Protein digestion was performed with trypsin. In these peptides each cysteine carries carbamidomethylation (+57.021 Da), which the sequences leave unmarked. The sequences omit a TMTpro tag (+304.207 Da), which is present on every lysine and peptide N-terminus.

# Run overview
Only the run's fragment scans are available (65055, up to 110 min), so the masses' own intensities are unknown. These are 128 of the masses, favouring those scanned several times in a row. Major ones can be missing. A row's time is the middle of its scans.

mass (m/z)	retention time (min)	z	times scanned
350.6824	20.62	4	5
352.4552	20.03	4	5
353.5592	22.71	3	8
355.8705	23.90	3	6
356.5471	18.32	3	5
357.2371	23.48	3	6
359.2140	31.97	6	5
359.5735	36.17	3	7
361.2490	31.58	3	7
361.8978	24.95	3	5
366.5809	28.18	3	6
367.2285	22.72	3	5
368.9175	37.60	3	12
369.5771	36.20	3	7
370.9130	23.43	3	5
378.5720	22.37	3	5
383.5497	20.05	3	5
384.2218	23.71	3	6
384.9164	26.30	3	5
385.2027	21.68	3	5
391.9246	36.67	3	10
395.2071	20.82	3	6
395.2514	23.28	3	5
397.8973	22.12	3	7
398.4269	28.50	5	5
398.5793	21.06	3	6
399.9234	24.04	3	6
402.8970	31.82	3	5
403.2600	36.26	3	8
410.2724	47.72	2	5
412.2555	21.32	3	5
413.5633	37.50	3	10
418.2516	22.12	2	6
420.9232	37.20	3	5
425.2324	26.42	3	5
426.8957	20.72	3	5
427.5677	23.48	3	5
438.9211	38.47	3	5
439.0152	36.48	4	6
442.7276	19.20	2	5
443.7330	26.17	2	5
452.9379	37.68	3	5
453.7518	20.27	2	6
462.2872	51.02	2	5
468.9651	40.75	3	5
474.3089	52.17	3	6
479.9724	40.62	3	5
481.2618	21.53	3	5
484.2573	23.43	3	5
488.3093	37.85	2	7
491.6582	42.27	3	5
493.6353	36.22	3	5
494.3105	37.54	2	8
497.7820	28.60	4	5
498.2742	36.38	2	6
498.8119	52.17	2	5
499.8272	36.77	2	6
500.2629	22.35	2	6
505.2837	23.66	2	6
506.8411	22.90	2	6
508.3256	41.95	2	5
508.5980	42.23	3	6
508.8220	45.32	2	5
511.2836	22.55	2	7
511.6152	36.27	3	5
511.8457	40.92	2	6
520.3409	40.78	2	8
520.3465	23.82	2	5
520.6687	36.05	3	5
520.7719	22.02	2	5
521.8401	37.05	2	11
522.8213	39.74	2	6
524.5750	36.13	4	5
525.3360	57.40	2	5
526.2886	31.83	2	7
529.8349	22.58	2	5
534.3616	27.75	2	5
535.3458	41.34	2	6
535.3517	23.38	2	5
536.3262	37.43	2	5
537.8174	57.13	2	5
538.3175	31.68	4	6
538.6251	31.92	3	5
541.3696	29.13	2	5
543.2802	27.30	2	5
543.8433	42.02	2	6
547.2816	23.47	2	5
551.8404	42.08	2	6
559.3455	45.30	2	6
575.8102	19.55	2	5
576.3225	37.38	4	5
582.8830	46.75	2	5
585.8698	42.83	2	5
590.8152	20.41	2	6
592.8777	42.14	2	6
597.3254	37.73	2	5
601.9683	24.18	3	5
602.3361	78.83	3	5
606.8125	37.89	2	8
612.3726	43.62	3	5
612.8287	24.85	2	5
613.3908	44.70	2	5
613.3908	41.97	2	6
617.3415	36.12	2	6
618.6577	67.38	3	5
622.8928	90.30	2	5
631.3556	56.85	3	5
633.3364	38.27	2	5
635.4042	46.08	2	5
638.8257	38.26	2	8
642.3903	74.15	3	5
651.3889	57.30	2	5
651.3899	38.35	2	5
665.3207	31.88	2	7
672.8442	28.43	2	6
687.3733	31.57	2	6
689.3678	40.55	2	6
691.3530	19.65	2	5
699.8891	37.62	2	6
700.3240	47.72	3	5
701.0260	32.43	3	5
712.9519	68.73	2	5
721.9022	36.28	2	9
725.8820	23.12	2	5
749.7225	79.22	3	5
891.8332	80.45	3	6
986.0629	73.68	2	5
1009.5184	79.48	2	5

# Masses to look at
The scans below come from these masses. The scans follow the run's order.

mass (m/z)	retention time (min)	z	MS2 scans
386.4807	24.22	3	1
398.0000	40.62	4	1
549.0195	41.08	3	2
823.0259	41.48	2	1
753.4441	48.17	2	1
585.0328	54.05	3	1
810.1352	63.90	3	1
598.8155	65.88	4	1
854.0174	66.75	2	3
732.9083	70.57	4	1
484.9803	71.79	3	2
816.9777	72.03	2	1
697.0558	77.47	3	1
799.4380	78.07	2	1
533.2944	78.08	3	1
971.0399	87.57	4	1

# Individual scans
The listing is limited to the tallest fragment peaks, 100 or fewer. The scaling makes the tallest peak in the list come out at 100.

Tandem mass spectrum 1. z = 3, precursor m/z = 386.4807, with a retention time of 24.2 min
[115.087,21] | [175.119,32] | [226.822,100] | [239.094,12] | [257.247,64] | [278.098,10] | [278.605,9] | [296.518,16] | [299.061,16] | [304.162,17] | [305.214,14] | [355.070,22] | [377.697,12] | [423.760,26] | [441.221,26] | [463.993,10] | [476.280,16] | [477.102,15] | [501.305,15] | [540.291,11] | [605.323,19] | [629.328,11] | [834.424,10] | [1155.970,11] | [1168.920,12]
Ranking: not identified

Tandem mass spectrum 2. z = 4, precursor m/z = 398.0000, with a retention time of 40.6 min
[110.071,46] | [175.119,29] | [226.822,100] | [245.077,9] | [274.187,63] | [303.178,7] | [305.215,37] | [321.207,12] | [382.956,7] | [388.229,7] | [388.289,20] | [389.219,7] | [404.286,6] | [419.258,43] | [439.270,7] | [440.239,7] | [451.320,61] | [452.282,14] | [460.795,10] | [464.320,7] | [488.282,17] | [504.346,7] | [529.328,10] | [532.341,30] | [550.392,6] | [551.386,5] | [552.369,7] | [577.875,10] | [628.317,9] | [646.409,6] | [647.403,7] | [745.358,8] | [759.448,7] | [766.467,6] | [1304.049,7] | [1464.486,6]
Ranking:
#1 NLHKVDVR - 0.99
What each peak is: {"110.071": "imm. H", "175.119": "y1", "274.187": "y2", "305.215": "intact tag", "419.258": "b1", "439.270": "b6^3", "452.282": "y5-17^2", "460.795": "y5^2", "488.282": "y4", "504.346": "a2", "529.328": "y6^2", "532.341": "b2", "647.403": "int(KVD)"}

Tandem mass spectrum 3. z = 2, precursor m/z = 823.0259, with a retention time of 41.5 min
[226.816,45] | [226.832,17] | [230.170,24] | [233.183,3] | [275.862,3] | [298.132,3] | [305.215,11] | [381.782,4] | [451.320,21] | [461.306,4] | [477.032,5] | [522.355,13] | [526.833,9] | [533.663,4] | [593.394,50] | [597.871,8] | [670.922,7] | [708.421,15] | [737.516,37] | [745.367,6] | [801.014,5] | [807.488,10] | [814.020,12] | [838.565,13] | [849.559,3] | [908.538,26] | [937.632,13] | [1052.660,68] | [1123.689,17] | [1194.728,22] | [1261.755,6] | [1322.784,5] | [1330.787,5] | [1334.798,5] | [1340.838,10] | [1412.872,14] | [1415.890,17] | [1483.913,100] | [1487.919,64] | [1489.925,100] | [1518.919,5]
Ranking:
#1 KTVDAAK - 0.99
What each peak is: {"305.215": "intact tag", "451.320": "y1", "522.355": "y2", "526.833": "b4^2", "593.394": "y3", "597.871": "b6^2", "708.421": "y4", "737.516": "b1", "807.488": "y5", "814.020": "p-18^2", "838.565": "b2", "908.538": "y6", "937.632": "b3", "1052.660": "b4", "1123.689": "b5", "1194.728": "b6"}

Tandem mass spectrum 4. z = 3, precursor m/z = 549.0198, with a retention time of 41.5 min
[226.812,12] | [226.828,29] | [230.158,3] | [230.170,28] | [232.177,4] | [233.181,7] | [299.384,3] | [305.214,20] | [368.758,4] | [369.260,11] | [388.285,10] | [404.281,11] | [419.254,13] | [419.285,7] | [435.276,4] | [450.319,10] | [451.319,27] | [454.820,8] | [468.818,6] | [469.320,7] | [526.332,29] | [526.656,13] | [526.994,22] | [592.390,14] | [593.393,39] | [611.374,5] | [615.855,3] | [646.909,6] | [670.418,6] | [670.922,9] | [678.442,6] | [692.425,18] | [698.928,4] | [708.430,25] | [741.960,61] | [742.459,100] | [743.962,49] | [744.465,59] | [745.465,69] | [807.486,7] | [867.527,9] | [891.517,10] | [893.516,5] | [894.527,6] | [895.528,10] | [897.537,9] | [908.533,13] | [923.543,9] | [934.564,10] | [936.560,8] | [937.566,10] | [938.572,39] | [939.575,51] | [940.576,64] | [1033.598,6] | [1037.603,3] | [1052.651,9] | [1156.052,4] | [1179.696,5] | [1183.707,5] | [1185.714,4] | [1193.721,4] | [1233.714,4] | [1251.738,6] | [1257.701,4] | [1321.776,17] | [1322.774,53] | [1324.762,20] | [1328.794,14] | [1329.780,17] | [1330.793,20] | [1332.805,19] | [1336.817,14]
Same neutral mass as scan 3, in a different charge state and at about the same time. Shared peaks include scan 3's b4, y1, y3, y5 and y6.
Ranking:
#1 KTVDAAK - 0.90
What each peak is: {"305.214": "intact tag", "369.260": "b1^2", "451.319": "y1", "469.320": "b3^2", "593.393": "y3", "807.486": "y5", "891.517": "y6-17", "908.533": "y6", "1052.651": "b4"}

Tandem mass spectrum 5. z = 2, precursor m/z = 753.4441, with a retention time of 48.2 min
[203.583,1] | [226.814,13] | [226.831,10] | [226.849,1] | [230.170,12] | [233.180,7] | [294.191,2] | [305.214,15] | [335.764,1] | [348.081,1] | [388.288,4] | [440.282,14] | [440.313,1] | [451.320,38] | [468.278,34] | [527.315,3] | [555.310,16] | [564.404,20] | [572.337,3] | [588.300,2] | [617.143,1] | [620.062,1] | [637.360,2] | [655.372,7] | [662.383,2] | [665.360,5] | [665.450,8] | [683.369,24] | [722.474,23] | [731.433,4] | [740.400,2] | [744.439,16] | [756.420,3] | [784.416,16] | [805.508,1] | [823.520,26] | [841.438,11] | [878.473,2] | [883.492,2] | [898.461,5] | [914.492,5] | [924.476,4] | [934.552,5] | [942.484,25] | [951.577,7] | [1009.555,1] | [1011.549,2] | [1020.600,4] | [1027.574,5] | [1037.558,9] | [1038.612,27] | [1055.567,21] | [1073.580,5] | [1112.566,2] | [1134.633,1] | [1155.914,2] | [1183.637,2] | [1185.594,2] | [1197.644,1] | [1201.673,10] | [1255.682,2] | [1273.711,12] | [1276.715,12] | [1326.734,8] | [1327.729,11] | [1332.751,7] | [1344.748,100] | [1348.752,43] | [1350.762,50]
Ranking:
#1 YSQTGTLK - 0.99
What each peak is: {"305.214": "intact tag", "440.282": "a1", "451.320": "y1", "468.278": "b1", "527.315": "a2", "555.310": "b2", "564.404": "y2", "655.372": "a3", "665.360": "b3-18", "665.450": "y3", "683.369": "b3", "722.474": "y4", "744.439": "p-18^2", "756.420": "a4", "784.416": "b4", "805.508": "y5-18", "823.520": "y5", "841.438": "b5", "914.492": "a6", "924.476": "b6-18", "934.552": "y6-17", "942.484": "b6", "951.577": "y6", "1020.600": "y7-18", "1027.574": "a7", "1037.558": "b7-18", "1038.612": "y7", "1055.567": "b7"}

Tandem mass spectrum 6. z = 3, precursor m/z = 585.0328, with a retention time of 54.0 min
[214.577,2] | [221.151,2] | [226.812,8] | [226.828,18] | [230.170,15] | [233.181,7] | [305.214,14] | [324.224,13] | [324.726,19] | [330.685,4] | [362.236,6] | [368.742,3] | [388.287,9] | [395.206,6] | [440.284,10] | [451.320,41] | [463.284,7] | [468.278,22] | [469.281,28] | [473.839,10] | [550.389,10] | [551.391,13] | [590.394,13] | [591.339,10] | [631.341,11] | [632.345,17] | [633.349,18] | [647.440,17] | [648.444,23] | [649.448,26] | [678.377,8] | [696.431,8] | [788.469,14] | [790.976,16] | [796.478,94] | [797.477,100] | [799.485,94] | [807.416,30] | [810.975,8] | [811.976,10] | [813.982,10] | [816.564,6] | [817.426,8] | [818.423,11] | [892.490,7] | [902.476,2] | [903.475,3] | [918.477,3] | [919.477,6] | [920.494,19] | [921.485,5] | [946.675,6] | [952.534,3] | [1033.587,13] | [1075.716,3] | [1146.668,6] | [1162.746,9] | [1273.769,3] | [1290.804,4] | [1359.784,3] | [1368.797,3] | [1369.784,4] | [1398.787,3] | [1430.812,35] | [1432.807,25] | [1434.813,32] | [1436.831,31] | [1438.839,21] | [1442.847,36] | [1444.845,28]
Ranking:
#1 GTQSELLIKR - 0.90
What each peak is: {"305.214": "intact tag", "362.236": "b1", "463.284": "b2", "473.839": "y5^2", "590.394": "y2-17", "591.339": "b3", "678.377": "b4", "696.431": "y9^2", "807.416": "b5", "816.564": "y4-17", "903.475": "b6-17", "920.494": "b6", "946.675": "y5", "1033.587": "b7", "1075.716": "y6", "1146.668": "b8", "1162.746": "y7", "1273.769": "y8-17", "1290.804": "y8"}

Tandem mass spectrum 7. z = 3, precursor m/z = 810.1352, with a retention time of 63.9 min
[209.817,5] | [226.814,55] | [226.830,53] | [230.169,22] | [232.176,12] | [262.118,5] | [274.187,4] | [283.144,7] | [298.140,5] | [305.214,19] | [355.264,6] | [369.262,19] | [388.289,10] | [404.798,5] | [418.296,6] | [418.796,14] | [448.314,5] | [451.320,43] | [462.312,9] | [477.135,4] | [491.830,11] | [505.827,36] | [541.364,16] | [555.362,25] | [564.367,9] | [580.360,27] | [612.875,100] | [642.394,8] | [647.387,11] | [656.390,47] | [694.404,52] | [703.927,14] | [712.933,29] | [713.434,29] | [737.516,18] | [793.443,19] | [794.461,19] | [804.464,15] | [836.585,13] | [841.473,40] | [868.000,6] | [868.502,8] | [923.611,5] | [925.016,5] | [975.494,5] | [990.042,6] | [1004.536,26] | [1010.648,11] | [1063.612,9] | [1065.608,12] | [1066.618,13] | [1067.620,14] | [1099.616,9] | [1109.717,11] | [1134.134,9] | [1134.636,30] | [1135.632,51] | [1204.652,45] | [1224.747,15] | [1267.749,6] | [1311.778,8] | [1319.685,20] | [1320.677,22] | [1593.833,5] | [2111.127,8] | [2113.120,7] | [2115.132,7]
Ranking:
#1 KVSSVN(+0.98)SIYFNEK - 0.99
What each peak is: {"262.118": "int(FN)", "305.214": "intact tag", "369.262": "b1^2", "418.796": "b2^2", "451.320": "y1", "462.312": "b3^2", "505.827": "b4^2", "555.362": "b5^2", "580.360": "y2", "612.875": "b6^2", "647.387": "b7-18^2", "656.390": "b7^2", "694.404": "y3", "703.927": "b8-18^2", "712.933": "b8^2", "713.434": "b8^2+i", "737.516": "b1", "794.461": "b9^2", "804.464": "p-17^3", "836.585": "b2", "841.473": "y4", "868.000": "b10^2", "868.502": "b10^2+i", "923.611": "b3", "925.016": "b11^2", "1004.536": "y5", "1010.648": "b4", "1099.616": "y6-18", "1109.717": "b5", "1204.652": "y7", "1224.747": "b6", "1311.778": "b7", "1319.685": "y8", "1320.677": "y8+i"}

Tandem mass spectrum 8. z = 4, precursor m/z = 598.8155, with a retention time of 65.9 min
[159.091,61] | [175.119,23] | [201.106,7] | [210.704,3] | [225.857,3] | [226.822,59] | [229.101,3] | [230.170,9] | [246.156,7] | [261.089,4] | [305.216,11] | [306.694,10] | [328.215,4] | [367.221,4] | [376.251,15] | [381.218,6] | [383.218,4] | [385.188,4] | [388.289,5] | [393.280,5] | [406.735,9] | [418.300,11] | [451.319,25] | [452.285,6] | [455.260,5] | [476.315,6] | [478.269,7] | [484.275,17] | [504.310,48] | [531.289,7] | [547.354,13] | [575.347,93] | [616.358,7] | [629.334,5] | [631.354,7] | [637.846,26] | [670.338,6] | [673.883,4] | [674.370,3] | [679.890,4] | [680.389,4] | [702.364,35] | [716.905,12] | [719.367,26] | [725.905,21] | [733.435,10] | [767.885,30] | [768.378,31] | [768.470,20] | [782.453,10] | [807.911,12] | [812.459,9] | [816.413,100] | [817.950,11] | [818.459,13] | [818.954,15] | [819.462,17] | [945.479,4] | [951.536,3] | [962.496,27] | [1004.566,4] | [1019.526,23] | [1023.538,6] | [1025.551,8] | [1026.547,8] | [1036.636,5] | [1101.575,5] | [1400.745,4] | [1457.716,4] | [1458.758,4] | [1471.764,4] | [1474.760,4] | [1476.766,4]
Ranking:
#1 AQAWPMEGVRPPAWQAHR - 0.99
What each peak is: {"159.091": "imm. W", "175.119": "y1", "201.106": "int(PM-28)", "229.101": "int(PM)", "261.089": "int(ME)", "305.216": "intact tag", "376.251": "b1", "383.218": "y3", "476.315": "a2", "504.310": "b2", "547.354": "a3", "575.347": "b3", "629.334": "y11-17^2", "637.846": "y11^2", "670.338": "int(PMEGVR)", "702.364": "y12^2", "767.885": "y13^2", "816.413": "y14^2", "962.496": "y8", "1101.575": "y9-17"}

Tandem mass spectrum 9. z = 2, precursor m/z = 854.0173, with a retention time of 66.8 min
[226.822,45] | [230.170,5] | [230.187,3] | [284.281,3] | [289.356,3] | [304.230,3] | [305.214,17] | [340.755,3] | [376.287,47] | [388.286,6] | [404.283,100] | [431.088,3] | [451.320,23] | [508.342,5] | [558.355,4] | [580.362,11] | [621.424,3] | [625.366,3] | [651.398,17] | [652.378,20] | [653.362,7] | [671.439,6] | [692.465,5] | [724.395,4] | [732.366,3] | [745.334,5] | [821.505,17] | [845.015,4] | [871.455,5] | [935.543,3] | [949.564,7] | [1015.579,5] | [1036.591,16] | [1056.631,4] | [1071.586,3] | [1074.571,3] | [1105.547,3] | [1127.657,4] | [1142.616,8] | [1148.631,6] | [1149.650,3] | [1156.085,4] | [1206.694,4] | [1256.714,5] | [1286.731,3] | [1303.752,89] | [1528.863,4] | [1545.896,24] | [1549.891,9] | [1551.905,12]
Ranking:
#1 VPGISQGLAEK - 0.99
What each peak is: {"305.214": "intact tag", "376.287": "a1", "404.283": "b1", "451.320": "y1", "558.355": "b3", "580.362": "y2", "651.398": "y3", "652.378": "y10^2", "671.439": "b4", "821.505": "y5", "845.015": "p-18^2", "949.564": "y6", "1036.591": "y7", "1056.631": "b8", "1127.657": "b9", "1206.694": "y9", "1256.714": "b10", "1286.731": "y10-17", "1303.752": "y10"}

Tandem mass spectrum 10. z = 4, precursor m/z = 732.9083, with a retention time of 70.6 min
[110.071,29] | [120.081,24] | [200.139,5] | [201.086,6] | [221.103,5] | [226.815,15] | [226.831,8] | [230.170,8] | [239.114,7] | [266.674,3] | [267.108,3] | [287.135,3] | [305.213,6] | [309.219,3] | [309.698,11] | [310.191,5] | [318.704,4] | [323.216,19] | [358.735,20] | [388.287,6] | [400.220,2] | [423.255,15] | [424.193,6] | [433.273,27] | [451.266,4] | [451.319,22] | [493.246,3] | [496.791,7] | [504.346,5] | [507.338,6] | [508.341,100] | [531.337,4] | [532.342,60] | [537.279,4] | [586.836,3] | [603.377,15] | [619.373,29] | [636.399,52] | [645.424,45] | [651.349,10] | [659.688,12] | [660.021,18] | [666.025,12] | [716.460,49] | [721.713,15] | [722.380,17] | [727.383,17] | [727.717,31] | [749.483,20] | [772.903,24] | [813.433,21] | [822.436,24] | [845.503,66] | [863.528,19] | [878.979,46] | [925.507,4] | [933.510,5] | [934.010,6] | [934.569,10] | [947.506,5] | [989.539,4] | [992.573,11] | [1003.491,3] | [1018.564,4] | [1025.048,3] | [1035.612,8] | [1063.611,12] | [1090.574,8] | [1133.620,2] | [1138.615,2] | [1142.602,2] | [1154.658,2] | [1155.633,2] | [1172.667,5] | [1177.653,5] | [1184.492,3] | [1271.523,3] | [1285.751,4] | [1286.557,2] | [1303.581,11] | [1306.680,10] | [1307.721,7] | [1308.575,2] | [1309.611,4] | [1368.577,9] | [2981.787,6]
Ranking:
#1 QVIAEFANEHTVIHTANLQGK - 0.99
What each peak is: {"110.071": "imm. H", "120.081": "imm. F", "201.086": "int(AE)", "221.103": "int(HT-18)", "239.114": "int(HT)", "267.108": "int(EH)", "287.135": "int(TAN)", "305.213": "intact tag", "310.191": "y3-17^2", "318.704": "y3^2", "400.220": "int(TANL)", "424.193": "int(HTAN)", "433.273": "b1", "451.266": "int(HTVI)", "451.319": "y1", "504.346": "a2", "508.341": "y2", "532.342": "b2", "586.836": "y8^2", "619.373": "y3-17", "636.399": "y3", "645.424": "b3", "716.460": "b4", "722.380": "b10^2", "727.383": "b17^3", "727.717": "b17^3+i", "749.483": "y4", "772.903": "b11^2", "813.433": "b12-18^2", "822.436": "b12^2", "845.503": "b5", "863.528": "y5", "878.979": "b13^2", "933.510": "y14^2", "934.010": "y14^2+i", "934.569": "y6", "947.506": "b14^2", "992.573": "b6", "1025.048": "b16-17^2", "1035.612": "y7", "1063.611": "b7", "1090.574": "b17^2", "1142.602": "y18^2", "1154.658": "y8-18", "1155.633": "y8-17", "1172.667": "y8", "1177.653": "b8", "1285.751": "y9"}
Looks chimeric with: NLALLPSGSDSYDTFHR (3+), giving b3 603.377, y10 1184.492, y11 1271.523, y12 1368.577

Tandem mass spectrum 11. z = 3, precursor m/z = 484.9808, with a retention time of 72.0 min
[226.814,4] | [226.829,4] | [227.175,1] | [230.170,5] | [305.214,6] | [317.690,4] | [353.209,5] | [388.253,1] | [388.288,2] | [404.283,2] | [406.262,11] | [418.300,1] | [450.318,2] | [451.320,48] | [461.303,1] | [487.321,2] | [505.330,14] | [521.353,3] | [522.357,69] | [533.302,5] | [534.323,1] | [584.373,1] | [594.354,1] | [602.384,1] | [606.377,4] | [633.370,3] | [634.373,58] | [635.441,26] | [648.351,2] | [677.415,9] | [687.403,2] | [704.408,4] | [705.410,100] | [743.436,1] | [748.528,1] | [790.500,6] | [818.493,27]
Ranking:
#1 TVEAILAK - 0.99
What each peak is: {"227.175": "int(IL)", "305.214": "intact tag", "406.262": "b1", "451.320": "y1", "487.321": "b2-18", "505.330": "b2", "522.357": "y2", "606.377": "a3", "634.373": "b3", "635.441": "y3", "677.415": "a4", "687.403": "b4-18", "705.410": "b4", "748.528": "y4", "790.500": "a5", "818.493": "b5"}

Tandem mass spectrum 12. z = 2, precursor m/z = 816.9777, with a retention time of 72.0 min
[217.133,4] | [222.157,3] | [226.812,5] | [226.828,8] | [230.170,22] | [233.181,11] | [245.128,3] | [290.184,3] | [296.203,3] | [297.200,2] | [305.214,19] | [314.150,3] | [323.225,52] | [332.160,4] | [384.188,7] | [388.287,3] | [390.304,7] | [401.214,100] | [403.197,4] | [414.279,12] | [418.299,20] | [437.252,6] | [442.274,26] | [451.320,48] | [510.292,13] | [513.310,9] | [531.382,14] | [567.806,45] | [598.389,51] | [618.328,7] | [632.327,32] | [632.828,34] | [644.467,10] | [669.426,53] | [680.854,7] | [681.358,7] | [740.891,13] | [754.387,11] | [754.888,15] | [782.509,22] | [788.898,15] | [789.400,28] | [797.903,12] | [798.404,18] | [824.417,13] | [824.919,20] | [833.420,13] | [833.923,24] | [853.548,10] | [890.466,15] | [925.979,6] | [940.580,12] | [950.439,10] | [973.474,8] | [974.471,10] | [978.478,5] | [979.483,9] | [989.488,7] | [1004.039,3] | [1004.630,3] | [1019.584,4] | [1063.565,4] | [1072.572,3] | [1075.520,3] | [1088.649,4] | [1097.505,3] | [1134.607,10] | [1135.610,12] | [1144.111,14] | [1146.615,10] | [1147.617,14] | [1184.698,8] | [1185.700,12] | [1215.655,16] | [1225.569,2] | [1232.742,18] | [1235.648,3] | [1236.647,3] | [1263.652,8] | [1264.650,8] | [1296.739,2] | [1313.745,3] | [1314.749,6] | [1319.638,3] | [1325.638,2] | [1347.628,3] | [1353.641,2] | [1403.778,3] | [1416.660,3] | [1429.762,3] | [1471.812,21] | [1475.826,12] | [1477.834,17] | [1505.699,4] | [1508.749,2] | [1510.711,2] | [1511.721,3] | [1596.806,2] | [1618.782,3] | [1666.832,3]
Ranking:
#1 IIITSATIDPER - 0.90
What each peak is: {"305.214": "intact tag", "384.188": "y3-17", "390.304": "a1", "401.214": "y3", "418.299": "b1", "531.382": "b2", "644.467": "b3", "989.488": "y9", "1004.630": "b7", "1215.655": "y11", "1232.742": "b9"}

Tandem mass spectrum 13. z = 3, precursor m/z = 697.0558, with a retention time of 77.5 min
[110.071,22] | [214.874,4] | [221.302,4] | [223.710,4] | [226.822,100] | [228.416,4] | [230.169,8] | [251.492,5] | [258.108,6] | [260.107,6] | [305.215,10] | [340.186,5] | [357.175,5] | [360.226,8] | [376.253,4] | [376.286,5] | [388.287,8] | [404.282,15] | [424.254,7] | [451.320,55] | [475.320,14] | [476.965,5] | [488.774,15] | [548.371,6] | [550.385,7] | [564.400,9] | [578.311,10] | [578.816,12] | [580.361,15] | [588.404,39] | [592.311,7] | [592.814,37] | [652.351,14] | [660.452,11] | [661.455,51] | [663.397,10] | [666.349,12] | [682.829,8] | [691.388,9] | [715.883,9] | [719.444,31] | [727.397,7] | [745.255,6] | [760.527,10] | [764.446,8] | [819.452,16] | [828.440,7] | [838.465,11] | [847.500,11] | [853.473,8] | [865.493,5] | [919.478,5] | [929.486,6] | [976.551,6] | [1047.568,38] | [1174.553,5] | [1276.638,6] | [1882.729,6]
Ranking:
#1 VAIMQEALTTM(+15.99)EK - 0.99
What each peak is: {"305.215": "intact tag", "376.286": "a1", "404.282": "b1", "451.320": "y1", "475.320": "b2", "580.361": "y2", "588.404": "b3", "663.397": "y3-64", "719.444": "b4", "727.397": "y3", "764.446": "y4-64", "828.440": "y4", "847.500": "b5", "865.493": "y5-64", "929.486": "y5", "976.551": "b6"}
Looks chimeric with: ASDIQIDHFVPLK (3+), giving y2 564.400, b3 578.311, y3 661.455, b4 691.388, y4 760.527, b5 819.452, b7 1047.568

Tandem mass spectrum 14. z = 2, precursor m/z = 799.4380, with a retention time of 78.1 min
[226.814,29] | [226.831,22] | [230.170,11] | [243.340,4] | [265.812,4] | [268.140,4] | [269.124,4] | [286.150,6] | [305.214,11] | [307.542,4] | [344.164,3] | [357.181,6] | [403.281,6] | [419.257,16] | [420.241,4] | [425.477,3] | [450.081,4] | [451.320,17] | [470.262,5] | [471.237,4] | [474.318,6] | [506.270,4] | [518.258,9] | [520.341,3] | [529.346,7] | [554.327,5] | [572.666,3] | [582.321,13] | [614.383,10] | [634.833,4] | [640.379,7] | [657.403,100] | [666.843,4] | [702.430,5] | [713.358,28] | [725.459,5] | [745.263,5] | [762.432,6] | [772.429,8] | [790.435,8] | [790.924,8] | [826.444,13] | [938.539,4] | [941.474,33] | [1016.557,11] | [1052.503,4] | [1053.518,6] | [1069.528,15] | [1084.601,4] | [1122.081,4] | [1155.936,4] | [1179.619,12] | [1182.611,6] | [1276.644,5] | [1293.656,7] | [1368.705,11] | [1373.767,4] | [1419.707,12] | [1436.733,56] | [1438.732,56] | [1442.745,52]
Ranking:
#1 NYMLDQLIQR - 0.99
What each peak is: {"286.150": "y2-17", "305.214": "intact tag", "419.257": "b1", "470.262": "int(LDQL)", "529.346": "y4", "554.327": "a2", "582.321": "b2", "640.379": "y5-17", "657.403": "y5", "713.358": "b3", "772.429": "y6", "790.435": "p-18^2", "790.924": "p-17^2", "826.444": "b4", "941.474": "b5", "1016.557": "y8", "1052.503": "b6-17", "1069.528": "b6", "1179.619": "y9", "1182.611": "b7"}

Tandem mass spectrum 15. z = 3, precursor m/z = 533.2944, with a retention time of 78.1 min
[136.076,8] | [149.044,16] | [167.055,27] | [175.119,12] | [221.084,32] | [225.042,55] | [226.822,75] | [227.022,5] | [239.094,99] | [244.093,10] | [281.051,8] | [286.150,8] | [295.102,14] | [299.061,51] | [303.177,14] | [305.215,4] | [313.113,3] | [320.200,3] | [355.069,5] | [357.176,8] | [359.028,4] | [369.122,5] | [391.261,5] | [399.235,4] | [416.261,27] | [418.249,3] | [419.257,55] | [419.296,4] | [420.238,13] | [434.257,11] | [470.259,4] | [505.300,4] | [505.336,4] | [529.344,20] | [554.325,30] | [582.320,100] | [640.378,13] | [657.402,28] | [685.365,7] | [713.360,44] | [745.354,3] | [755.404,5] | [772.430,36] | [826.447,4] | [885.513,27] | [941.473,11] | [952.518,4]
Same neutral mass as scan 14, at another charge and at about the same time. Recurring here: that scan's b1, b2, b3, b4, b5, y4, y5 and y6.
Ranking:
#1 NYMLDQLIQR - 0.99
What each peak is: {"136.076": "imm. Y", "175.119": "y1", "244.093": "int(DQ)", "286.150": "y2-17", "303.177": "y2", "305.215": "intact tag", "357.176": "int(LDQ)", "391.261": "a1", "399.235": "y3-17", "416.261": "y3", "419.257": "b1", "434.257": "y7-18^2", "470.259": "int(LDQL)", "529.344": "y4", "554.325": "a2", "582.320": "b2", "640.378": "y5-17", "657.402": "y5", "685.365": "a3", "713.360": "b3", "755.404": "y6-17", "772.430": "y6", "826.447": "b4", "885.513": "y7", "941.473": "b5"}

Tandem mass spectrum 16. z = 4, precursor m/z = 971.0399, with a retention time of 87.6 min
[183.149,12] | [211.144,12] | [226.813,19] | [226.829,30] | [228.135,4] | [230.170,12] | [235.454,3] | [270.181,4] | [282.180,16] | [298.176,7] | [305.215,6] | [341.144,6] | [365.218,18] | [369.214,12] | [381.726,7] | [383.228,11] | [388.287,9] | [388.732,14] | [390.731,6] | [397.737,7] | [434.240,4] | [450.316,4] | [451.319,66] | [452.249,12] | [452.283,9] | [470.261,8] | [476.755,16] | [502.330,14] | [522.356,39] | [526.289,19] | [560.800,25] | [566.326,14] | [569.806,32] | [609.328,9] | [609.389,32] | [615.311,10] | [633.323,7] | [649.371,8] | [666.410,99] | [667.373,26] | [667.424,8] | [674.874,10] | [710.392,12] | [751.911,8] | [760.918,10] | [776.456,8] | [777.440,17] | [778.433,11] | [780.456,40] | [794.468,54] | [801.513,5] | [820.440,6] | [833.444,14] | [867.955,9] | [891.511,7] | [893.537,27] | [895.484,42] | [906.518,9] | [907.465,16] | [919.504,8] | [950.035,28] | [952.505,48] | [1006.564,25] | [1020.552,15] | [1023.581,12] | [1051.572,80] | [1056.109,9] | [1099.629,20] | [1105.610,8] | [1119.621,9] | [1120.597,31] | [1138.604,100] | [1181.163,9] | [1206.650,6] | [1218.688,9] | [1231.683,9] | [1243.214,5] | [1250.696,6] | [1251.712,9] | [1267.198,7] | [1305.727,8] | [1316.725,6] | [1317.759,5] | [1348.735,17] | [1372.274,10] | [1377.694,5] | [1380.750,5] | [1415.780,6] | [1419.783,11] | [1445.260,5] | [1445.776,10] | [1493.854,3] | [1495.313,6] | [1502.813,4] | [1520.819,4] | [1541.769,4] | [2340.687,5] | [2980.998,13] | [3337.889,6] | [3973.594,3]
Ranking:
#1 FNTIDGVSPIATYSVLSKEEEVVQGSAK - 0.99
What each peak is: {"183.149": "int(PI-28)", "211.144": "int(PI)", "228.135": "int(VQ)", "282.180": "int(PIA)", "298.176": "int(SPI)", "305.215": "intact tag", "369.214": "int(SPIA)", "383.228": "int(PIAT)", "388.732": "y5-18^2", "397.737": "y5^2", "451.319": "y1", "452.283": "b1", "522.356": "y2", "566.326": "b2", "609.389": "y3", "633.323": "int(PIATYS)", "666.410": "y4", "667.373": "b3", "776.456": "y5-18", "777.440": "y5-17", "780.456": "b4", "794.468": "y5", "820.440": "int(KEEE)", "893.537": "y6", "895.484": "b5", "906.518": "y11^2", "950.035": "y12^2", "952.505": "b6", "1023.581": "a7", "1051.572": "b7", "1056.109": "y14^2", "1099.629": "y15^2", "1120.597": "b8-18", "1138.604": "b8", "1181.163": "y16^2", "1231.683": "y17^2", "1250.696": "y9", "1251.712": "b18^2", "1267.198": "y18^2", "1348.735": "b10", "1372.274": "y20^2", "1380.750": "b20^2", "1415.780": "y21^2", "1419.783": "b11", "1445.260": "b21^2", "1502.813": "b12-18", "1520.819": "b12"}

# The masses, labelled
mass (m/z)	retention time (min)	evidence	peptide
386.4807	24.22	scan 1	unknown
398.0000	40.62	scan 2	NLHKVDVR
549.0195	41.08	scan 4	KTVDAAK
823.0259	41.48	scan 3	KTVDAAK
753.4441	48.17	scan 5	YSQTGTLK
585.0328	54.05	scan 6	GTQSELLIKR
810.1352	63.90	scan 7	KVSSVN(+0.98)SIYFNEK
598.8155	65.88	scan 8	AQAWPMEGVRPPAWQAHR
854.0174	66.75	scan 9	VPGISQGLAEK
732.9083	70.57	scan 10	QVIAEFANEHTVIHTANLQGK
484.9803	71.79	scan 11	TVEAILAK
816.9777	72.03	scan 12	IIITSATIDPER
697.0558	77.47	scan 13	VAIMQEALTTM(+15.99)EK
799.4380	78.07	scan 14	NYMLDQLIQR
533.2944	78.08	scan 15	NYMLDQLIQR
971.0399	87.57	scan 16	FNTIDGVSPIATYSVLSKEEEVVQGSAK